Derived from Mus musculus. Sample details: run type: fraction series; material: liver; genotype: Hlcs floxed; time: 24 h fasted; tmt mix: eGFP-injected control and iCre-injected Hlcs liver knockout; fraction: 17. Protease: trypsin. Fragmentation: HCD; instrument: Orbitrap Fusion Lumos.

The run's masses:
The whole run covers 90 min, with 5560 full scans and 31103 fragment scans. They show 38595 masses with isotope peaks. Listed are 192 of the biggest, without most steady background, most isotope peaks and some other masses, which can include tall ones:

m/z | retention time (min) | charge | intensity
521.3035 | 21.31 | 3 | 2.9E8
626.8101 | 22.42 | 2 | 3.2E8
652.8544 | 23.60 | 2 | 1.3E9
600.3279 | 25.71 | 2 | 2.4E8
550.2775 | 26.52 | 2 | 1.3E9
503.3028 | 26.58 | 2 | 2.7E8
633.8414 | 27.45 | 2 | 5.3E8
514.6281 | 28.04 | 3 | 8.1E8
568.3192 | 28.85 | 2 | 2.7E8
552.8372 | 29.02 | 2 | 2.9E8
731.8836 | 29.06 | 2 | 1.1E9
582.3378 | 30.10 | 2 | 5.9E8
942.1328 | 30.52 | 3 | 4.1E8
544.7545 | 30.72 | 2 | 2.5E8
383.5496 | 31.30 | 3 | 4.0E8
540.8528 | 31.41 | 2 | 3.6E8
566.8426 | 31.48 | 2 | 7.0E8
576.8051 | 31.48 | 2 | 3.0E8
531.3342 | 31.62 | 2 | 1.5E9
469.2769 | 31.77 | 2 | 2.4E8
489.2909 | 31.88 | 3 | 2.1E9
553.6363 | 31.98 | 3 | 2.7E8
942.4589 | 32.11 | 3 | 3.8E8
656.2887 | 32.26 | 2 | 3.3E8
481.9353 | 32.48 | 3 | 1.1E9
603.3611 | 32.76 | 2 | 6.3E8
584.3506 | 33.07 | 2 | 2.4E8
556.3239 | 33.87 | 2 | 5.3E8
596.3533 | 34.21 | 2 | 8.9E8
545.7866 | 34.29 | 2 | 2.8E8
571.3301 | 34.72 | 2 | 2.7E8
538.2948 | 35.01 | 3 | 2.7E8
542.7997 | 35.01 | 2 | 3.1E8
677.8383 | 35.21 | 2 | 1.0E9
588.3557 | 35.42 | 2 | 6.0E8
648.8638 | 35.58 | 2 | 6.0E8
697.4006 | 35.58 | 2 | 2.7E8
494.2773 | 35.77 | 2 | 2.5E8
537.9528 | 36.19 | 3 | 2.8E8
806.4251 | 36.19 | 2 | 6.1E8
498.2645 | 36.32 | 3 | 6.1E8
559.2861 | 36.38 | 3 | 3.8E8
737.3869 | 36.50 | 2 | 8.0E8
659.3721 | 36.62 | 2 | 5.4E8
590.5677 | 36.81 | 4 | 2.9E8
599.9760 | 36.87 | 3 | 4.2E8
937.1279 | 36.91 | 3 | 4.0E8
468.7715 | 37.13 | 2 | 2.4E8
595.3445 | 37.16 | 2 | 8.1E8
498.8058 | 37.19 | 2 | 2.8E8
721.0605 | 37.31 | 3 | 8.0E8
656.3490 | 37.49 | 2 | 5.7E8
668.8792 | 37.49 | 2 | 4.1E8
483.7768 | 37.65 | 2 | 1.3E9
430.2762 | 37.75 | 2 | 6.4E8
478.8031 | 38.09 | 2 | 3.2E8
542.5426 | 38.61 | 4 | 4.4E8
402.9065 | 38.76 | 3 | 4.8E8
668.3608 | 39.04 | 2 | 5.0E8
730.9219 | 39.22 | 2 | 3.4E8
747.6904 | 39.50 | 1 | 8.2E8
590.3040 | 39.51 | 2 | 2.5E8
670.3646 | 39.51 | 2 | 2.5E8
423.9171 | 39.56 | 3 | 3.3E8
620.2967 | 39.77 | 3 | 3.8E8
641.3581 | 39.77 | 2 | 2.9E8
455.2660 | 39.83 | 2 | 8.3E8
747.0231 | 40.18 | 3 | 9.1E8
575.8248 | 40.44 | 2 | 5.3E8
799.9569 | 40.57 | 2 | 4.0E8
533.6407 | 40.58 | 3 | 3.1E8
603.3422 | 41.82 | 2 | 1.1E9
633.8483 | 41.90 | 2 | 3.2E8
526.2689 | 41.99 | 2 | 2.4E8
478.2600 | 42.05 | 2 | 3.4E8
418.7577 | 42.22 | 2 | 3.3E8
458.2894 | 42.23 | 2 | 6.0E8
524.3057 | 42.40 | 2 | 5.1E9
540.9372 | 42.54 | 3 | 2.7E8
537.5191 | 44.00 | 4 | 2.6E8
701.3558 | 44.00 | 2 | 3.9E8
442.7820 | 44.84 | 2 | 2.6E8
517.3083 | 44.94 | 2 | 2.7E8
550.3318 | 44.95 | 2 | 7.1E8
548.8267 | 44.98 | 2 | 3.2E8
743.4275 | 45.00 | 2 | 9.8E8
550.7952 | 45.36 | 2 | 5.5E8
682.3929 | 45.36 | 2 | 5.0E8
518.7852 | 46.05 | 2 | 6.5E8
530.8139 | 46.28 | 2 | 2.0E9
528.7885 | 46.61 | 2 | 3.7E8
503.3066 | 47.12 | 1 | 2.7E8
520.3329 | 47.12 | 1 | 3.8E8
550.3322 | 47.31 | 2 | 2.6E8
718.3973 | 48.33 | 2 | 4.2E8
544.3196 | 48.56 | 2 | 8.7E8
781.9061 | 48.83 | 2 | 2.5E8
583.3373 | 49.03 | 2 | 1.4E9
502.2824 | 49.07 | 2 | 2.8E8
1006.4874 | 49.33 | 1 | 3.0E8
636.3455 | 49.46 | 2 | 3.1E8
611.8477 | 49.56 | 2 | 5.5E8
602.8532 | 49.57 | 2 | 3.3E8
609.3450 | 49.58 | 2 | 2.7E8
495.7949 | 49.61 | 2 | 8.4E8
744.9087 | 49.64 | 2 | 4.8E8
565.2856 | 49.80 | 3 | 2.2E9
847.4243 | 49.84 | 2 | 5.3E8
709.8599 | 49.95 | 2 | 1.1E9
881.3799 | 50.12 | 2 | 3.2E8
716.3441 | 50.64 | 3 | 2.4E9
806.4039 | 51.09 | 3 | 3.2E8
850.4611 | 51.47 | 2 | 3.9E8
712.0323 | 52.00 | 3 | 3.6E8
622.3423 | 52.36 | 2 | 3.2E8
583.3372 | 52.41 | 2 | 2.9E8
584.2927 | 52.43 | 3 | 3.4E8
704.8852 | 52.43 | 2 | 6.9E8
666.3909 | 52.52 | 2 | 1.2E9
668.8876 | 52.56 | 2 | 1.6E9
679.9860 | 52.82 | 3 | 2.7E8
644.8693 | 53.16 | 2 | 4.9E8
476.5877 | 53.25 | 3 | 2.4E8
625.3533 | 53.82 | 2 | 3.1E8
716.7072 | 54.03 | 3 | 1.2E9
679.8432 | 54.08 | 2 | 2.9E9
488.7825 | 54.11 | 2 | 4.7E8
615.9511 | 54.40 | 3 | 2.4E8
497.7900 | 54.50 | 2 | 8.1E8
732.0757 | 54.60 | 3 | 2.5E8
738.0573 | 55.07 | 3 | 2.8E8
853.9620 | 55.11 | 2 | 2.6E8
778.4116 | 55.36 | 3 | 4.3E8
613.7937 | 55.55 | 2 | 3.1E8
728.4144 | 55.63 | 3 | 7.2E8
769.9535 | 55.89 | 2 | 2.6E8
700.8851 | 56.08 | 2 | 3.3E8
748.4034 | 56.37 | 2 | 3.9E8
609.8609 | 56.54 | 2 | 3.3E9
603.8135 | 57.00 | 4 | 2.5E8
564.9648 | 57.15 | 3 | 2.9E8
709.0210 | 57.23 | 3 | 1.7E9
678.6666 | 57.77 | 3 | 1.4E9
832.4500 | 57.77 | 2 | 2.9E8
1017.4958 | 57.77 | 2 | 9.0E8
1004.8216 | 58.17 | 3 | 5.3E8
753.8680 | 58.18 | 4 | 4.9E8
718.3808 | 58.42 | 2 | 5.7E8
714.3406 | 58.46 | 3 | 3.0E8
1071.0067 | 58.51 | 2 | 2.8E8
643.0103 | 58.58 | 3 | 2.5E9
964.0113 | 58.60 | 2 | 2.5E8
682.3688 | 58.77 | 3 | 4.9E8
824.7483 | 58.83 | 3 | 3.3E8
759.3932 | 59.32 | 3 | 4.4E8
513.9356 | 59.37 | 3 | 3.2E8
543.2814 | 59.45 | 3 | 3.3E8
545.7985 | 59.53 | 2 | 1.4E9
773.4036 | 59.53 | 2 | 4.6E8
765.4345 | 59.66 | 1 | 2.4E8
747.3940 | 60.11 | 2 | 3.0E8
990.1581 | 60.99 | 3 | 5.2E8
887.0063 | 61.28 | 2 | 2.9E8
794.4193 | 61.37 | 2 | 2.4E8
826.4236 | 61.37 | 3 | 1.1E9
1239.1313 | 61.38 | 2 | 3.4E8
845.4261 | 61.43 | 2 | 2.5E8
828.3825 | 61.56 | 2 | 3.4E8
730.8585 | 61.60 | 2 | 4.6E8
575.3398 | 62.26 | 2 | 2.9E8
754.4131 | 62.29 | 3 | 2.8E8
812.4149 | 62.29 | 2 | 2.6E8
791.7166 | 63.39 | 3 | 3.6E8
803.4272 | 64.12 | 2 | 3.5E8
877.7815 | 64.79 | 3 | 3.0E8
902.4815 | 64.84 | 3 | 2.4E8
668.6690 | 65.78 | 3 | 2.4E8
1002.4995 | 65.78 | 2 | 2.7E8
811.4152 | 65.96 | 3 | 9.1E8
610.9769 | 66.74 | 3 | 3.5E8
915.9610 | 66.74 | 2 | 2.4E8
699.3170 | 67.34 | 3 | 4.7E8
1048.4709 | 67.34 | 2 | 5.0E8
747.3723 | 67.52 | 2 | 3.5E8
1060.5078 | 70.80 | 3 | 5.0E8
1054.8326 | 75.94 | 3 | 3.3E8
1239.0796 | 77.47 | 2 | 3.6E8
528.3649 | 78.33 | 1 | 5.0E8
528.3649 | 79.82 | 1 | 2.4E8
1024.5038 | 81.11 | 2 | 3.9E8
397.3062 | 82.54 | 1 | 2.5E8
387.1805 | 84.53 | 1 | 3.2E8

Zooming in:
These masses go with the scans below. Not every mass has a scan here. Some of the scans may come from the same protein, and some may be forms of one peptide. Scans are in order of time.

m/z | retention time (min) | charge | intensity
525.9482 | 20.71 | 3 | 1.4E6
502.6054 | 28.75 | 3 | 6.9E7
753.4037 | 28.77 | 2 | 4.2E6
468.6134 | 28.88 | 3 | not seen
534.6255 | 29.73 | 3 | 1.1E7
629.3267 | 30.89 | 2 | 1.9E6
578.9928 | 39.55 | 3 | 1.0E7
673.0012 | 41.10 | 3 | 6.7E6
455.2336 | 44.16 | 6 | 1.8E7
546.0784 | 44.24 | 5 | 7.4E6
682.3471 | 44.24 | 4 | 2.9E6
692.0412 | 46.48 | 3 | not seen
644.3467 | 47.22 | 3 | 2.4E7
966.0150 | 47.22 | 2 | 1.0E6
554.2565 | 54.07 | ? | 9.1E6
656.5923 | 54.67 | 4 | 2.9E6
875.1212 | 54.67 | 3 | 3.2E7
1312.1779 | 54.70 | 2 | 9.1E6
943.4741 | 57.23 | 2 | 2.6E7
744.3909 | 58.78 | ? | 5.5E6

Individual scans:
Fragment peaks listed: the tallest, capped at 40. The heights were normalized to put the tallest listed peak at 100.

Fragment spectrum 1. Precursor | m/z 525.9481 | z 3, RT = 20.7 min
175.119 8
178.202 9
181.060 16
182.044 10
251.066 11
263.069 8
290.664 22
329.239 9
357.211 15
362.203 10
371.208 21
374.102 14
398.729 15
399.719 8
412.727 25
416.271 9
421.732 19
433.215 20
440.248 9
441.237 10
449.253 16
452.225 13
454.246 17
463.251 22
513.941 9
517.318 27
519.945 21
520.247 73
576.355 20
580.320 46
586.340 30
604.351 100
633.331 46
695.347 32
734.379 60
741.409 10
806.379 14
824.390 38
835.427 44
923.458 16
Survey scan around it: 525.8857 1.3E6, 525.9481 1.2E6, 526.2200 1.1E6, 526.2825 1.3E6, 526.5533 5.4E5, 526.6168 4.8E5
Best candidate: [TMT6plex]-VSTSHTTISGGGSR - very strong, 99%
Protein: Keratin, type II cytoskeletal 1 (KRT1, P04264, Homo sapiens) (or a close relative), a common contaminant
Marked peaks: y1 175.12; y5 433.22; y6 520.25; y7 633.33; y8 734.38; y9 835.43; b1 329.24; b2 416.27; b3 517.32; b4 604.35; b5 741.41; b5²⁺ 371.21; b6²⁺ 421.73; b4-H2O 586.34; b5-H2O²⁺ 362.20; b6-H2O²⁺ 412.73; b7-H2O²⁺ 463.25; a4 576.36; precursor-H2O³⁺ 519.95

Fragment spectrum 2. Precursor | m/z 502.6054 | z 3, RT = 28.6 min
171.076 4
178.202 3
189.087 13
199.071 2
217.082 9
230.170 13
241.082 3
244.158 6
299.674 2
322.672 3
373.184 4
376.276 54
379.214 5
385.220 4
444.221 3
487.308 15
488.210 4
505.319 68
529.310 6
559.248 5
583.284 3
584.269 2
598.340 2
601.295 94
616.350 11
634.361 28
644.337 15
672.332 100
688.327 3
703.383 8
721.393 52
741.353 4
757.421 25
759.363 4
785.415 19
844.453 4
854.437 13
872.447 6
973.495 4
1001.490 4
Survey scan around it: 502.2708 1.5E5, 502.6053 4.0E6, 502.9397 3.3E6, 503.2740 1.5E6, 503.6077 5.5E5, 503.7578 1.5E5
Best candidate: IDRTDAISEEK[TMT6plex] - very strong, 99%
Protein: Small COPII coat GTPase SAR1A (Sar1a, P36536)
Marked peaks: y1 376.28; y2 505.32; y3 634.36; y4 721.39; b3 385.22; b5 601.30; b6 672.33; b7 785.42; b8 872.45; b9 1001.49; y2-H2O 487.31; y2-H2O²⁺ 244.16; y3-H2O 616.35; y4-H2O 703.38; b5-H2O 583.28; b5-NH3 584.27; b8-H2O 854.44; a6 644.34; a7 757.42; a8 844.45; a9 973.50; int(TD-CO) 189.09; int(TD-H2O) 199.07; int(TD) 217.08; int(DRT) 373.18; int(RTDA) 444.22; int(DRTD) 488.21; tag ion 230.17

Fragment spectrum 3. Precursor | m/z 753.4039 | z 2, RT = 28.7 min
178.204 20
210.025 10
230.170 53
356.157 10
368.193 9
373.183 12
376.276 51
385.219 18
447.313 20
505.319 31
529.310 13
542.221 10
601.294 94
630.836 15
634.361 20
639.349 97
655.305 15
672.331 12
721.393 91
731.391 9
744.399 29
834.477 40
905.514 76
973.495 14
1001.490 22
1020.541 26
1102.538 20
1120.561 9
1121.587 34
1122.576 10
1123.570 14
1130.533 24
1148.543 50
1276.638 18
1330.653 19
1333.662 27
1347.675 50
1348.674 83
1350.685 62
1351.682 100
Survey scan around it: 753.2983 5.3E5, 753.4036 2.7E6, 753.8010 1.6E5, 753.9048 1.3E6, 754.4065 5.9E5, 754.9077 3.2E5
The same neutral mass as scan 2, at another charge and at about the same time. Recurring here: scan 2's b3, b5, b6, b9, y1, y2, y3 and y4.
Best candidate: IDRTDAISEEK[TMT6plex] - very strong, 99%
Protein: Small COPII coat GTPase SAR1A (Sar1a, P36536)
Marked peaks: y1 376.28; y2 505.32; y3 634.36; y4 721.39; y5 834.48; y6 905.51; y7 1020.54; y8 1121.59; y9²⁺ 639.35; b3 385.22; b5 601.29; b6 672.33; b9 1001.49; b10 1130.53; y9-NH3²⁺ 630.84; b3-NH3 368.19; b6-NH3 655.31; a9 973.50; a10 1102.54; precursor-H2O²⁺ 744.40; int(DRT) 373.18; tag ion 230.17

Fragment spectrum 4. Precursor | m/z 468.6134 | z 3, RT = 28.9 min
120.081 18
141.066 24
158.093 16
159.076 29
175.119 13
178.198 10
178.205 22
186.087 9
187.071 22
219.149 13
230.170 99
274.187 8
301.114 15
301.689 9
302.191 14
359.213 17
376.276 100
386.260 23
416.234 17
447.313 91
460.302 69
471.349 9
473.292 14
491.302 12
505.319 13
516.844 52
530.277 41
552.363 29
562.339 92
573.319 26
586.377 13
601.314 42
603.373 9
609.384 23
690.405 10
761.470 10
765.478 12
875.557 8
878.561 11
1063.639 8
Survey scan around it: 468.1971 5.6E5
Best candidate: GENALK[TMT6plex]DAK[TMT6plex] - very strong, 99%
Protein: Keratin, type II cytoskeletal 1 (KRT1, P04264, Homo sapiens) (or a close relative), a common contaminant
Marked peaks: y1 376.28; y2 447.31; y3 562.34; y4²⁺ 460.30; y5²⁺ 516.84; y6²⁺ 552.36; y7²⁺ 609.38; b2 187.07; b3 301.11; a2 159.08; int(NA-CO) 158.09; int(NA) 186.09; int(LK[TMT6plex]) 471.35; int(K[TMT6plex]D) 473.29; int(LK[TMT6plex]D) 586.38; tag ion 230.17

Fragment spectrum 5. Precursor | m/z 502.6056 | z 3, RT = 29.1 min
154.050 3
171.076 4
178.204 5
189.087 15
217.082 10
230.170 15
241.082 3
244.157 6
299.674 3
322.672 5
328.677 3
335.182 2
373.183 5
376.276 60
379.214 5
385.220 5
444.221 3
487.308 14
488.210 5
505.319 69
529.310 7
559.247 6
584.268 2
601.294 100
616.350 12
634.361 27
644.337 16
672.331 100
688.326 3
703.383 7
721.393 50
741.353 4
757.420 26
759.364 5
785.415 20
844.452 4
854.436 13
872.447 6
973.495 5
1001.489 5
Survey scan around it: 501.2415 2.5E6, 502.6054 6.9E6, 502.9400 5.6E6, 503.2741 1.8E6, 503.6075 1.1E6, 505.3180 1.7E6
The same precursor as scan 2. The peaks in common include that scan's b6, b7, b8, b9, y1, y2, y3 and y4.
Best candidate: IDRTDAISEEK[TMT6plex] - very strong, 99%
Protein: Small COPII coat GTPase SAR1A (Sar1a, P36536)
Marked peaks: y1 376.28; y2 505.32; y3 634.36; y4 721.39; b3 385.22; b5 601.29; b6 672.33; b7 785.42; b8 872.45; b9 1001.49; y2-H2O 487.31; y2-H2O²⁺ 244.16; y3-H2O 616.35; y4-H2O 703.38; b5-NH3 584.27; b8-H2O 854.44; a6 644.34; a7 757.42; a8 844.45; a9 973.50; int(TD-CO) 189.09; int(TD) 217.08; int(DRT) 373.18; int(RTDA) 444.22; int(DRTD) 488.21; tag ion 230.17

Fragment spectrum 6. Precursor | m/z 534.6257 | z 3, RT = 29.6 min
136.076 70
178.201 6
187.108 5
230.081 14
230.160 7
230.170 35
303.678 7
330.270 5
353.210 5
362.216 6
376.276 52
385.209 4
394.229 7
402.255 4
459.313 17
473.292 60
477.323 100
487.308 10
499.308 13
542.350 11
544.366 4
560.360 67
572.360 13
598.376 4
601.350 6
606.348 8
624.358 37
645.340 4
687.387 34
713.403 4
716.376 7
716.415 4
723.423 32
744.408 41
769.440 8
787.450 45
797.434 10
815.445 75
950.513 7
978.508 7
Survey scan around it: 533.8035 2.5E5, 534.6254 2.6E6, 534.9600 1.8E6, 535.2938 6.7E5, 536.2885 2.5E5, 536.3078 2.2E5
Best candidate: K[TMT6plex]DVDGAYM[Oxidation]TK[TMT6plex] - very strong, 98%
Protein: Keratin, type II cytoskeletal 1 (KRT1, P04264, Homo sapiens) (or a close relative), a common contaminant
Marked peaks: y1 376.28; y2 477.32; y3 624.36; b2 473.29; b3 572.36; b4 687.39; b5 744.41; b6 815.45; b7 978.51; y2-H2O 459.31; y2-H2O²⁺ 230.16; y3-CH4SO 560.36; y3-H2O 606.35; y3-H2O²⁺ 303.68; y4-CH4SO 723.42; y4-H2O²⁺ 385.21; b6-H2O 797.43; a1 330.27; a3 544.37; a5 716.42; a6 787.45; a7 950.51; Y immonium 136.08; tag ion 230.17

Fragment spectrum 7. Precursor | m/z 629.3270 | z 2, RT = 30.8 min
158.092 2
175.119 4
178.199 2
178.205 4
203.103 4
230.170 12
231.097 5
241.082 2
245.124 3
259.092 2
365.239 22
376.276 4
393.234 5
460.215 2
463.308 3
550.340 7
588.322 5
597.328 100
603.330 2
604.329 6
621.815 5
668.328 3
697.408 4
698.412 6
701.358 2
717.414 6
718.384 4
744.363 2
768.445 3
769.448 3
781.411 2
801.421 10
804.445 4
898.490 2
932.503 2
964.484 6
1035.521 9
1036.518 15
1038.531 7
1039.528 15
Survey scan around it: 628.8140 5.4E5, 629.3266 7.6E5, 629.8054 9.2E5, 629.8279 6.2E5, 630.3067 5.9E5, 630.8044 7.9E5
Best candidate: [TMT6plex]-YM[Oxidation]GALSQSR - very strong, 99%
Protein: Hydroxylysine kinase (Hykk, Q5U5V2)
Marked peaks: y1 175.12; y7 718.38; b1 393.23; b4 668.33; b5 781.41; y1-NH3 158.09; y2-NH3 245.12; y4-NH3 460.22; y7-NH3 701.36; y8-CH4SO 801.42; b4-CH4SO 604.33; b5-CH4SO 717.41; b6-CH4SO 804.45; b7-CH4SO 932.50; a1 365.24; precursor-CH4SO²⁺ 597.33; tag ion 230.17

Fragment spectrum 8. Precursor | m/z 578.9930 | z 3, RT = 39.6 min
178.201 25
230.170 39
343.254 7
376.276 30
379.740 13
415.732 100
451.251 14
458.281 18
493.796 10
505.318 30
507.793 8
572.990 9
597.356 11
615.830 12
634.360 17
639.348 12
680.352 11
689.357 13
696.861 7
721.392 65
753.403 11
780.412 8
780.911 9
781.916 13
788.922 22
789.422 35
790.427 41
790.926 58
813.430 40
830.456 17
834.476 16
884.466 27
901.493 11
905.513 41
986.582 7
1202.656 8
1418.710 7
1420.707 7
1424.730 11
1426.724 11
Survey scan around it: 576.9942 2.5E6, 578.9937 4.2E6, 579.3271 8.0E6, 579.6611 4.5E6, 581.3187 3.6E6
Compared with scan 5, this peptide measures about 229.16 Da heavier. Recurring here: scan 5's y1, y2, y3 and y4. Shifted by that mass: scan 5's b5 to 830.46, b6 to 901.49.
Best candidate: [TMT6plex]-IDRTDAISEEK[TMT6plex] - very strong, 99%
Protein: Small COPII coat GTPase SAR1A (Sar1a, P36536)
Marked peaks: y1 376.28; y2 505.32; y3 634.36; y4 721.39; y5 834.48; y6 905.51; y9²⁺ 639.35; y10²⁺ 696.86; b1 343.25; b2 458.28; b5 830.46; b5²⁺ 415.73; b6 901.49; b6²⁺ 451.25; b7²⁺ 507.79; b9²⁺ 615.83; b10²⁺ 680.35; b3-NH3 597.36; b5-NH3 813.43; b6-NH3 884.47; precursor-H2O³⁺ 572.99; tag ion 230.17

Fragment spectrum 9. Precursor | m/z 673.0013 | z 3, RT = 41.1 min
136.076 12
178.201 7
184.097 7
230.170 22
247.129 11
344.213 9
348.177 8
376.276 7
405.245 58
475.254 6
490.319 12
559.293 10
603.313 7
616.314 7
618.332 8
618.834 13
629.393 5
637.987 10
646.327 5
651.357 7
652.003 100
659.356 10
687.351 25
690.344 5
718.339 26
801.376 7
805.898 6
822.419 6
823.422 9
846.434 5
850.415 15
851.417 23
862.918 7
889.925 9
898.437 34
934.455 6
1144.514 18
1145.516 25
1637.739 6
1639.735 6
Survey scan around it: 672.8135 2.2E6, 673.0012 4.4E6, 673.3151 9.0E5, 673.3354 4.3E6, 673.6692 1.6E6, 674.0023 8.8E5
Best candidate: [TMT6plex]-NMQDM[Oxidation]VEDYRNK[TMT6plex] - very strong, 99%
Protein: Keratin, type II cytoskeletal 1 (KRT1, P04264, Homo sapiens) (or a close relative), a common contaminant
Marked peaks: y1 376.28; y2 490.32; y4²⁺ 405.25; b1 344.21; b2 475.25; b3 603.31; b4 718.34; y3-NH3 629.39; b5-CH4SO 801.38; b8-CH4SO 1144.51; a4 690.34; Y immonium 136.08; tag ion 230.17; b8-CH4SO 13C 1145.52

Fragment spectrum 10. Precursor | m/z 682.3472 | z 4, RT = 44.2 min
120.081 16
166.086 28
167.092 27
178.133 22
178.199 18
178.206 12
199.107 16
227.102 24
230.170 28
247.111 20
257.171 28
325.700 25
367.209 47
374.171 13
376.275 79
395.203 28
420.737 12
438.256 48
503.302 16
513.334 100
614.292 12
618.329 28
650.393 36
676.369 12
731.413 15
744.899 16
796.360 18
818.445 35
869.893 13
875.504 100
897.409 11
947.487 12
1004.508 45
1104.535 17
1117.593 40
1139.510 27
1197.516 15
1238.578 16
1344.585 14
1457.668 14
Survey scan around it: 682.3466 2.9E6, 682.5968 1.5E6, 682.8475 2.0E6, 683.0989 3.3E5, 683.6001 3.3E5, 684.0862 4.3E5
Best candidate: LSGHPEFEAGNVHTDFIPQHHK[TMT6plex] - very strong, 99%
Protein: Methylcrotonoyl-CoA carboxylase subunit alpha, mitochondrial (Mccc1, Q99MR8)
Marked peaks: y1 376.28; y2 513.33; y2²⁺ 257.17; y3 650.39; y3²⁺ 325.70; y5 875.50; y5²⁺ 438.26; y9²⁺ 676.37; y10²⁺ 744.90; b4 395.20; b8 897.41; b11 1139.51; b12 1238.58; b15²⁺ 796.36; b16²⁺ 869.89; a4 367.21; int(PE-CO) 199.11; int(PE) 227.10; int(PEF) 374.17; F immonium 120.08; tag ion 230.17

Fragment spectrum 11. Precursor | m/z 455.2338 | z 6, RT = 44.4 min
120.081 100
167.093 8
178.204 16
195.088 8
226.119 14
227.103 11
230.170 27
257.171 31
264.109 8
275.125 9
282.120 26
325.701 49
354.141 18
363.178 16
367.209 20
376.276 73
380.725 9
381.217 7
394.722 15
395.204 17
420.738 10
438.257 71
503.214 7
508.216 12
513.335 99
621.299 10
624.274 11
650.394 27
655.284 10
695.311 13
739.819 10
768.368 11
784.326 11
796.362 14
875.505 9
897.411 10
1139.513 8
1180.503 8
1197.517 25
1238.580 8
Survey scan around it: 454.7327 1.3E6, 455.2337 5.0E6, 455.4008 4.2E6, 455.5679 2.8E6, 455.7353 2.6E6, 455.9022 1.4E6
Same neutral mass as scan 10, at another charge and at about the same time. Shared peaks include that scan's b15²⁺, y1, y2, y2²⁺, y3, y3²⁺, y5 and y5²⁺.
Best candidate: LSGHPEFEAGNVHTDFIPQHHK[TMT6plex] - very strong, 99%
Protein: Methylcrotonoyl-CoA carboxylase subunit alpha, mitochondrial (Mccc1, Q99MR8)
Marked peaks: y1 376.28; y2 513.34; y2²⁺ 257.17; y3 650.39; y3²⁺ 325.70; y5 875.51; y5²⁺ 438.26; b4 395.20; b6 621.30; b7 768.37; b8 897.41; b11 1139.51; b12 1238.58; b15²⁺ 796.36; y4-NH3²⁺ 381.22; a4 367.21; int(GH-CO) 167.09; int(GH) 195.09; int(PQ) 226.12; int(PE) 227.10; int(SGH-H2O) 264.11; int(HH) 275.13; int(SGH) 282.12; int(HTD) 354.14; int(PQH) 363.18; int(PEFE) 503.21; F immonium 120.08; tag ion 230.17

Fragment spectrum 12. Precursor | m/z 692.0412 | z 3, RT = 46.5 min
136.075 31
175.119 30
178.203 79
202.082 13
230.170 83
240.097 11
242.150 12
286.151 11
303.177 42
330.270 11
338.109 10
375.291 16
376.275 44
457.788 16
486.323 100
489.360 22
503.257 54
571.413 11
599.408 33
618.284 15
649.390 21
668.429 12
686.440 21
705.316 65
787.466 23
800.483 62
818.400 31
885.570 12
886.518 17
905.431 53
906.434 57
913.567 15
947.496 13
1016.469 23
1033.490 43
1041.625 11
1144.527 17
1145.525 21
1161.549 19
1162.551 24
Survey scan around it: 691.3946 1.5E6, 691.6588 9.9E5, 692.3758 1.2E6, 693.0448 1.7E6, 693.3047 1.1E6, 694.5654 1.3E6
Best candidate: K[TMT6plex]QISNLQQSISDAEQR - very strong, 98%
Protein: Keratin, type II cytoskeletal 1 (KRT1, P04264, Homo sapiens) (or a close relative), a common contaminant
Marked peaks: y1 175.12; y2 303.18; y4 503.26; y5 618.28; y6 705.32; y7 818.40; y8 905.43; y9 1033.49; y10 1161.55; b2 486.32; b3 599.41; b4 686.44; b5 800.48; b6 913.57; b7 1041.63; y2-NH3 286.15; y9-NH3 1016.47; y10-NH3 1144.53; b4-H2O 668.43; a1 330.27; a3 571.41; a6 885.57; int(SN) 202.08; int(QI) 242.15; tag ion 230.17; y8 13C 906.43; y10-NH3 13C 1145.53; y10 13C 1162.55

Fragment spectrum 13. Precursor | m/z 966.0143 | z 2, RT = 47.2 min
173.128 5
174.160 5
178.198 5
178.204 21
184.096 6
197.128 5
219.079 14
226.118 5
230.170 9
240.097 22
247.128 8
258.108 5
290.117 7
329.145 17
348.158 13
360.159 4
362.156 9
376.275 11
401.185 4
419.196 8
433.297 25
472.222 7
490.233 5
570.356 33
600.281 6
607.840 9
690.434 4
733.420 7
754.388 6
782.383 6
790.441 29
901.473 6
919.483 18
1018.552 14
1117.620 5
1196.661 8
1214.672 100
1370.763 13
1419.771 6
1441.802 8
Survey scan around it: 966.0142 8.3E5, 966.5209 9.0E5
Best candidate: SIM[Oxidation]AAAGVPVVEGYHGK[TMT6plex] - very strong, 99%
Protein: Methylcrotonoyl-CoA carboxylase subunit alpha, mitochondrial (Mccc1, Q99MR8)
Marked peaks: y1 376.28; y2 433.30; y3 570.36; y4 733.42; y5 790.44; y6 919.48; y7 1018.55; y8 1117.62; y9 1214.67; y9²⁺ 607.84; y11 1370.76; y12 1441.80; b3 348.16; b4 419.20; b5 490.23; y6-H2O 901.47; y9-H2O 1196.66; b4-H2O 401.19; b5-H2O 472.22; b7-H2O 600.28; a2 173.13; int(VP) 197.13; int(M[Oxidation]A) 219.08; int(M[Oxidation]AA) 290.12; tag ion 230.17

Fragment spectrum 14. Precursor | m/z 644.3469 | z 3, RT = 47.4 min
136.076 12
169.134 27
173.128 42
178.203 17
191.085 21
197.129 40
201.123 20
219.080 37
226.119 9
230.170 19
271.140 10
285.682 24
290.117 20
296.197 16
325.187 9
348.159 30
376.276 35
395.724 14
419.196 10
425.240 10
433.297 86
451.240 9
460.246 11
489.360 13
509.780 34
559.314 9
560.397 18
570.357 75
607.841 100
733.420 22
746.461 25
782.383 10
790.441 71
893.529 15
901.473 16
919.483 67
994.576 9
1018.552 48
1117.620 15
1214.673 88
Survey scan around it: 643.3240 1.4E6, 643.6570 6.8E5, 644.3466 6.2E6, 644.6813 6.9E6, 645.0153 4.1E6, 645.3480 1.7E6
Same neutral mass as scan 13, at another charge and at about the same time. Recurring here: scan 13's y3, y4, y5, y6, y7, y8, y9 and y9²⁺.
Best candidate: SIM[Oxidation]AAAGVPVVEGYHGK[TMT6plex] - very strong, 99%
Protein: Methylcrotonoyl-CoA carboxylase subunit alpha, mitochondrial (Mccc1, Q99MR8)
Marked peaks: y1 376.28; y2 433.30; y3 570.36; y3²⁺ 285.68; y4 733.42; y5 790.44; y5²⁺ 395.72; y6 919.48; y6²⁺ 460.25; y7 1018.55; y7²⁺ 509.78; y8 1117.62; y8²⁺ 559.31; y9 1214.67; y9²⁺ 607.84; b2 201.12; b3 348.16; b4 419.20; y6-H2O 901.47; y6-H2O²⁺ 451.24; a2 173.13; int(VP-CO) 169.13; int(M[Oxidation]A-CO) 191.09; int(VP) 197.13; int(M[Oxidation]A) 219.08; int(AAAG) 271.14; int(M[Oxidation]AA) 290.12; int(VPV) 296.20; int(AGVP) 325.19; int(PVVE) 425.24; Y immonium 136.08; tag ion 230.17

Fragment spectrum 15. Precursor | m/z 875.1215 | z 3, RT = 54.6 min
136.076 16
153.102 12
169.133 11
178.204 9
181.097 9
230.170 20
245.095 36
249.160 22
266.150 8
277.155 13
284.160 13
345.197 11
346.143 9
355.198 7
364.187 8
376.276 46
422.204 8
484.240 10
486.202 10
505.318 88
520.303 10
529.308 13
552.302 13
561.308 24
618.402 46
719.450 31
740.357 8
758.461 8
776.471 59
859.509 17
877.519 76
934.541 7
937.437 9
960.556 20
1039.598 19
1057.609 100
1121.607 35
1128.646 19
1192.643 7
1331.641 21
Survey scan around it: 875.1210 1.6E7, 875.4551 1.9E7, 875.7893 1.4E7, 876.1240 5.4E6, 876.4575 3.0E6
Best candidate: YLSPVSAEGAQGGTIAPM[Oxidation]TGTIEK[TMT6plex] - strong, 85%; alternatively YLSPVSAEGAQGGTIAP[Oxidation]MTGTIEK[TMT6plex] - very weak, 5%
The fragments leave the site open.
Protein: Methylcrotonoyl-CoA carboxylase subunit alpha, mitochondrial (Mccc1, Q99MR8)
Marked peaks (top candidate): y1 376.28; y2 505.32; y3 618.40; y4 719.45; y5 776.47; y6 877.52; y8 1121.61; y8²⁺ 561.31; y9 1192.64; b2 277.16; b3 364.19; y5-H2O 758.46; y6-H2O 859.51; y7-CH4SO 960.56; y8-CH4SO 1057.61; y8-CH4SO²⁺ 529.31; y8-H2O²⁺ 552.30; y9-CH4SO 1128.65; a2 249.16; int(PM[Oxidation]) 245.10; int(SPV-H2O) 266.15; int(SPV) 284.16; int(PM[Oxidation]T) 346.14; int(PVSA) 355.20; int(PVSAE) 484.24; Y immonium 136.08; tag ion 230.17

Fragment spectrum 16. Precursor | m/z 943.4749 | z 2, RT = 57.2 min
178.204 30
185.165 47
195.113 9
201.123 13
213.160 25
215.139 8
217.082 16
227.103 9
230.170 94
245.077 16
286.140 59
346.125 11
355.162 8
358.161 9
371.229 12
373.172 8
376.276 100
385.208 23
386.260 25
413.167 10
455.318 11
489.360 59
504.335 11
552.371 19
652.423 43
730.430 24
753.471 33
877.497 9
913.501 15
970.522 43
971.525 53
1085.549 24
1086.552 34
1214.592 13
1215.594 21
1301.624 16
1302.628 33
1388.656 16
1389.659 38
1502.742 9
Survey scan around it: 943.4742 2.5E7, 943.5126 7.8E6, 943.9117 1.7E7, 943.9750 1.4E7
Best candidate: VLGDLSSEDGC[Carbamidomethyl]TYLK[TMT6plex] - very strong, 99%
Protein: Methylcrotonoyl-CoA carboxylase subunit alpha, mitochondrial (Mccc1, Q99MR8)
Marked peaks: y1 376.28; y2 489.36; y3 652.42; y4 753.47; y5 913.50; y6 970.52; y7 1085.55; y8 1214.59; y9 1301.62; y10 1388.66; b2 213.16; b4 385.21; a2 185.17; int(LS) 201.12; int(SE) 217.08; int(ED) 245.08; int(LGD) 286.14; int(GDLS) 373.17; tag ion 230.17; y6 13C 971.53

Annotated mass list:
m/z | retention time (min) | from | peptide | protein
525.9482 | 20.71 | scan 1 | [TMT6plex]-VSTSHTTISGGGSR | KRT1 of Homo sapiens (or a close relative), a contaminant
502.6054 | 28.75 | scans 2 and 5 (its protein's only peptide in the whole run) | IDRTDAISEEK[TMT6plex] | Sar1a (rests on one peptide)
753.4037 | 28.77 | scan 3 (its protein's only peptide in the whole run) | IDRTDAISEEK[TMT6plex] | Sar1a (rests on one peptide)
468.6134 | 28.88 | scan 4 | GENALK[TMT6plex]DAK[TMT6plex] | KRT1 of Homo sapiens (or a close relative), a contaminant
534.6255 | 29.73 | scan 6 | K[TMT6plex]DVDGAYM[Oxidation]TK[TMT6plex] | KRT1 of Homo sapiens (or a close relative), a contaminant
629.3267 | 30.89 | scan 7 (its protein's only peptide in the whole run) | [TMT6plex]-YM[Oxidation]GALSQSR | Hykk (rests on one peptide)
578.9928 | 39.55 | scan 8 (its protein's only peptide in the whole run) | [TMT6plex]-IDRTDAISEEK[TMT6plex] | Sar1a (rests on one peptide)
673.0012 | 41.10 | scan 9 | [TMT6plex]-NMQDM[Oxidation]VEDYRNK[TMT6plex] | KRT1 of Homo sapiens (or a close relative), a contaminant
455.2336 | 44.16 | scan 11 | LSGHPEFEAGNVHTDFIPQHHK[TMT6plex] | Mccc1
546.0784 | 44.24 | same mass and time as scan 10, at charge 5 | LSGHPEFEAGNVHTDFIPQHHK[TMT6plex] | Mccc1
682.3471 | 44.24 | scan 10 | LSGHPEFEAGNVHTDFIPQHHK[TMT6plex] | Mccc1
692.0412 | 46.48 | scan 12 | K[TMT6plex]QISNLQQSISDAEQR | KRT1 of Homo sapiens (or a close relative), a contaminant
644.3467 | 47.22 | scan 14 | SIM[Oxidation]AAAGVPVVEGYHGK[TMT6plex] | Mccc1
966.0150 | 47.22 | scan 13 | SIM[Oxidation]AAAGVPVVEGYHGK[TMT6plex] | Mccc1
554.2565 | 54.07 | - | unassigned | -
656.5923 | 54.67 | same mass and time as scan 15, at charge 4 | YLSPVSAEGAQGGTIAPM[Oxidation]TGTIEK[TMT6plex] (site uncertain) | Mccc1
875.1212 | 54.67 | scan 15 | YLSPVSAEGAQGGTIAPM[Oxidation]TGTIEK[TMT6plex] (site uncertain) | Mccc1
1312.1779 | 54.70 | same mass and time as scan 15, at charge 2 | YLSPVSAEGAQGGTIAPM[Oxidation]TGTIEK[TMT6plex] (site uncertain) | Mccc1
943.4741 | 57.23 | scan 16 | VLGDLSSEDGC[Carbamidomethyl]TYLK[TMT6plex] | Mccc1
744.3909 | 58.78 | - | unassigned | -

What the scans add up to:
- Scans 1, 4, 6, 9 and 12: 5 peptides of Keratin, type II cytoskeletal 1 (KRT1, P04264, Homo sapiens), a common contaminant. These scans cover residues 258-269, 289-298, 417-441 and 505-518 of its 644 residues.
- Scans 10, 11, 13, 14, 15 and 16: 4 peptides of Methylcrotonoyl-CoA carboxylase subunit alpha, mitochondrial (Mccc1, Q99MR8). These scans cover residues 164-180, 469-490, 581-595 and 632-655 of its 717 residues.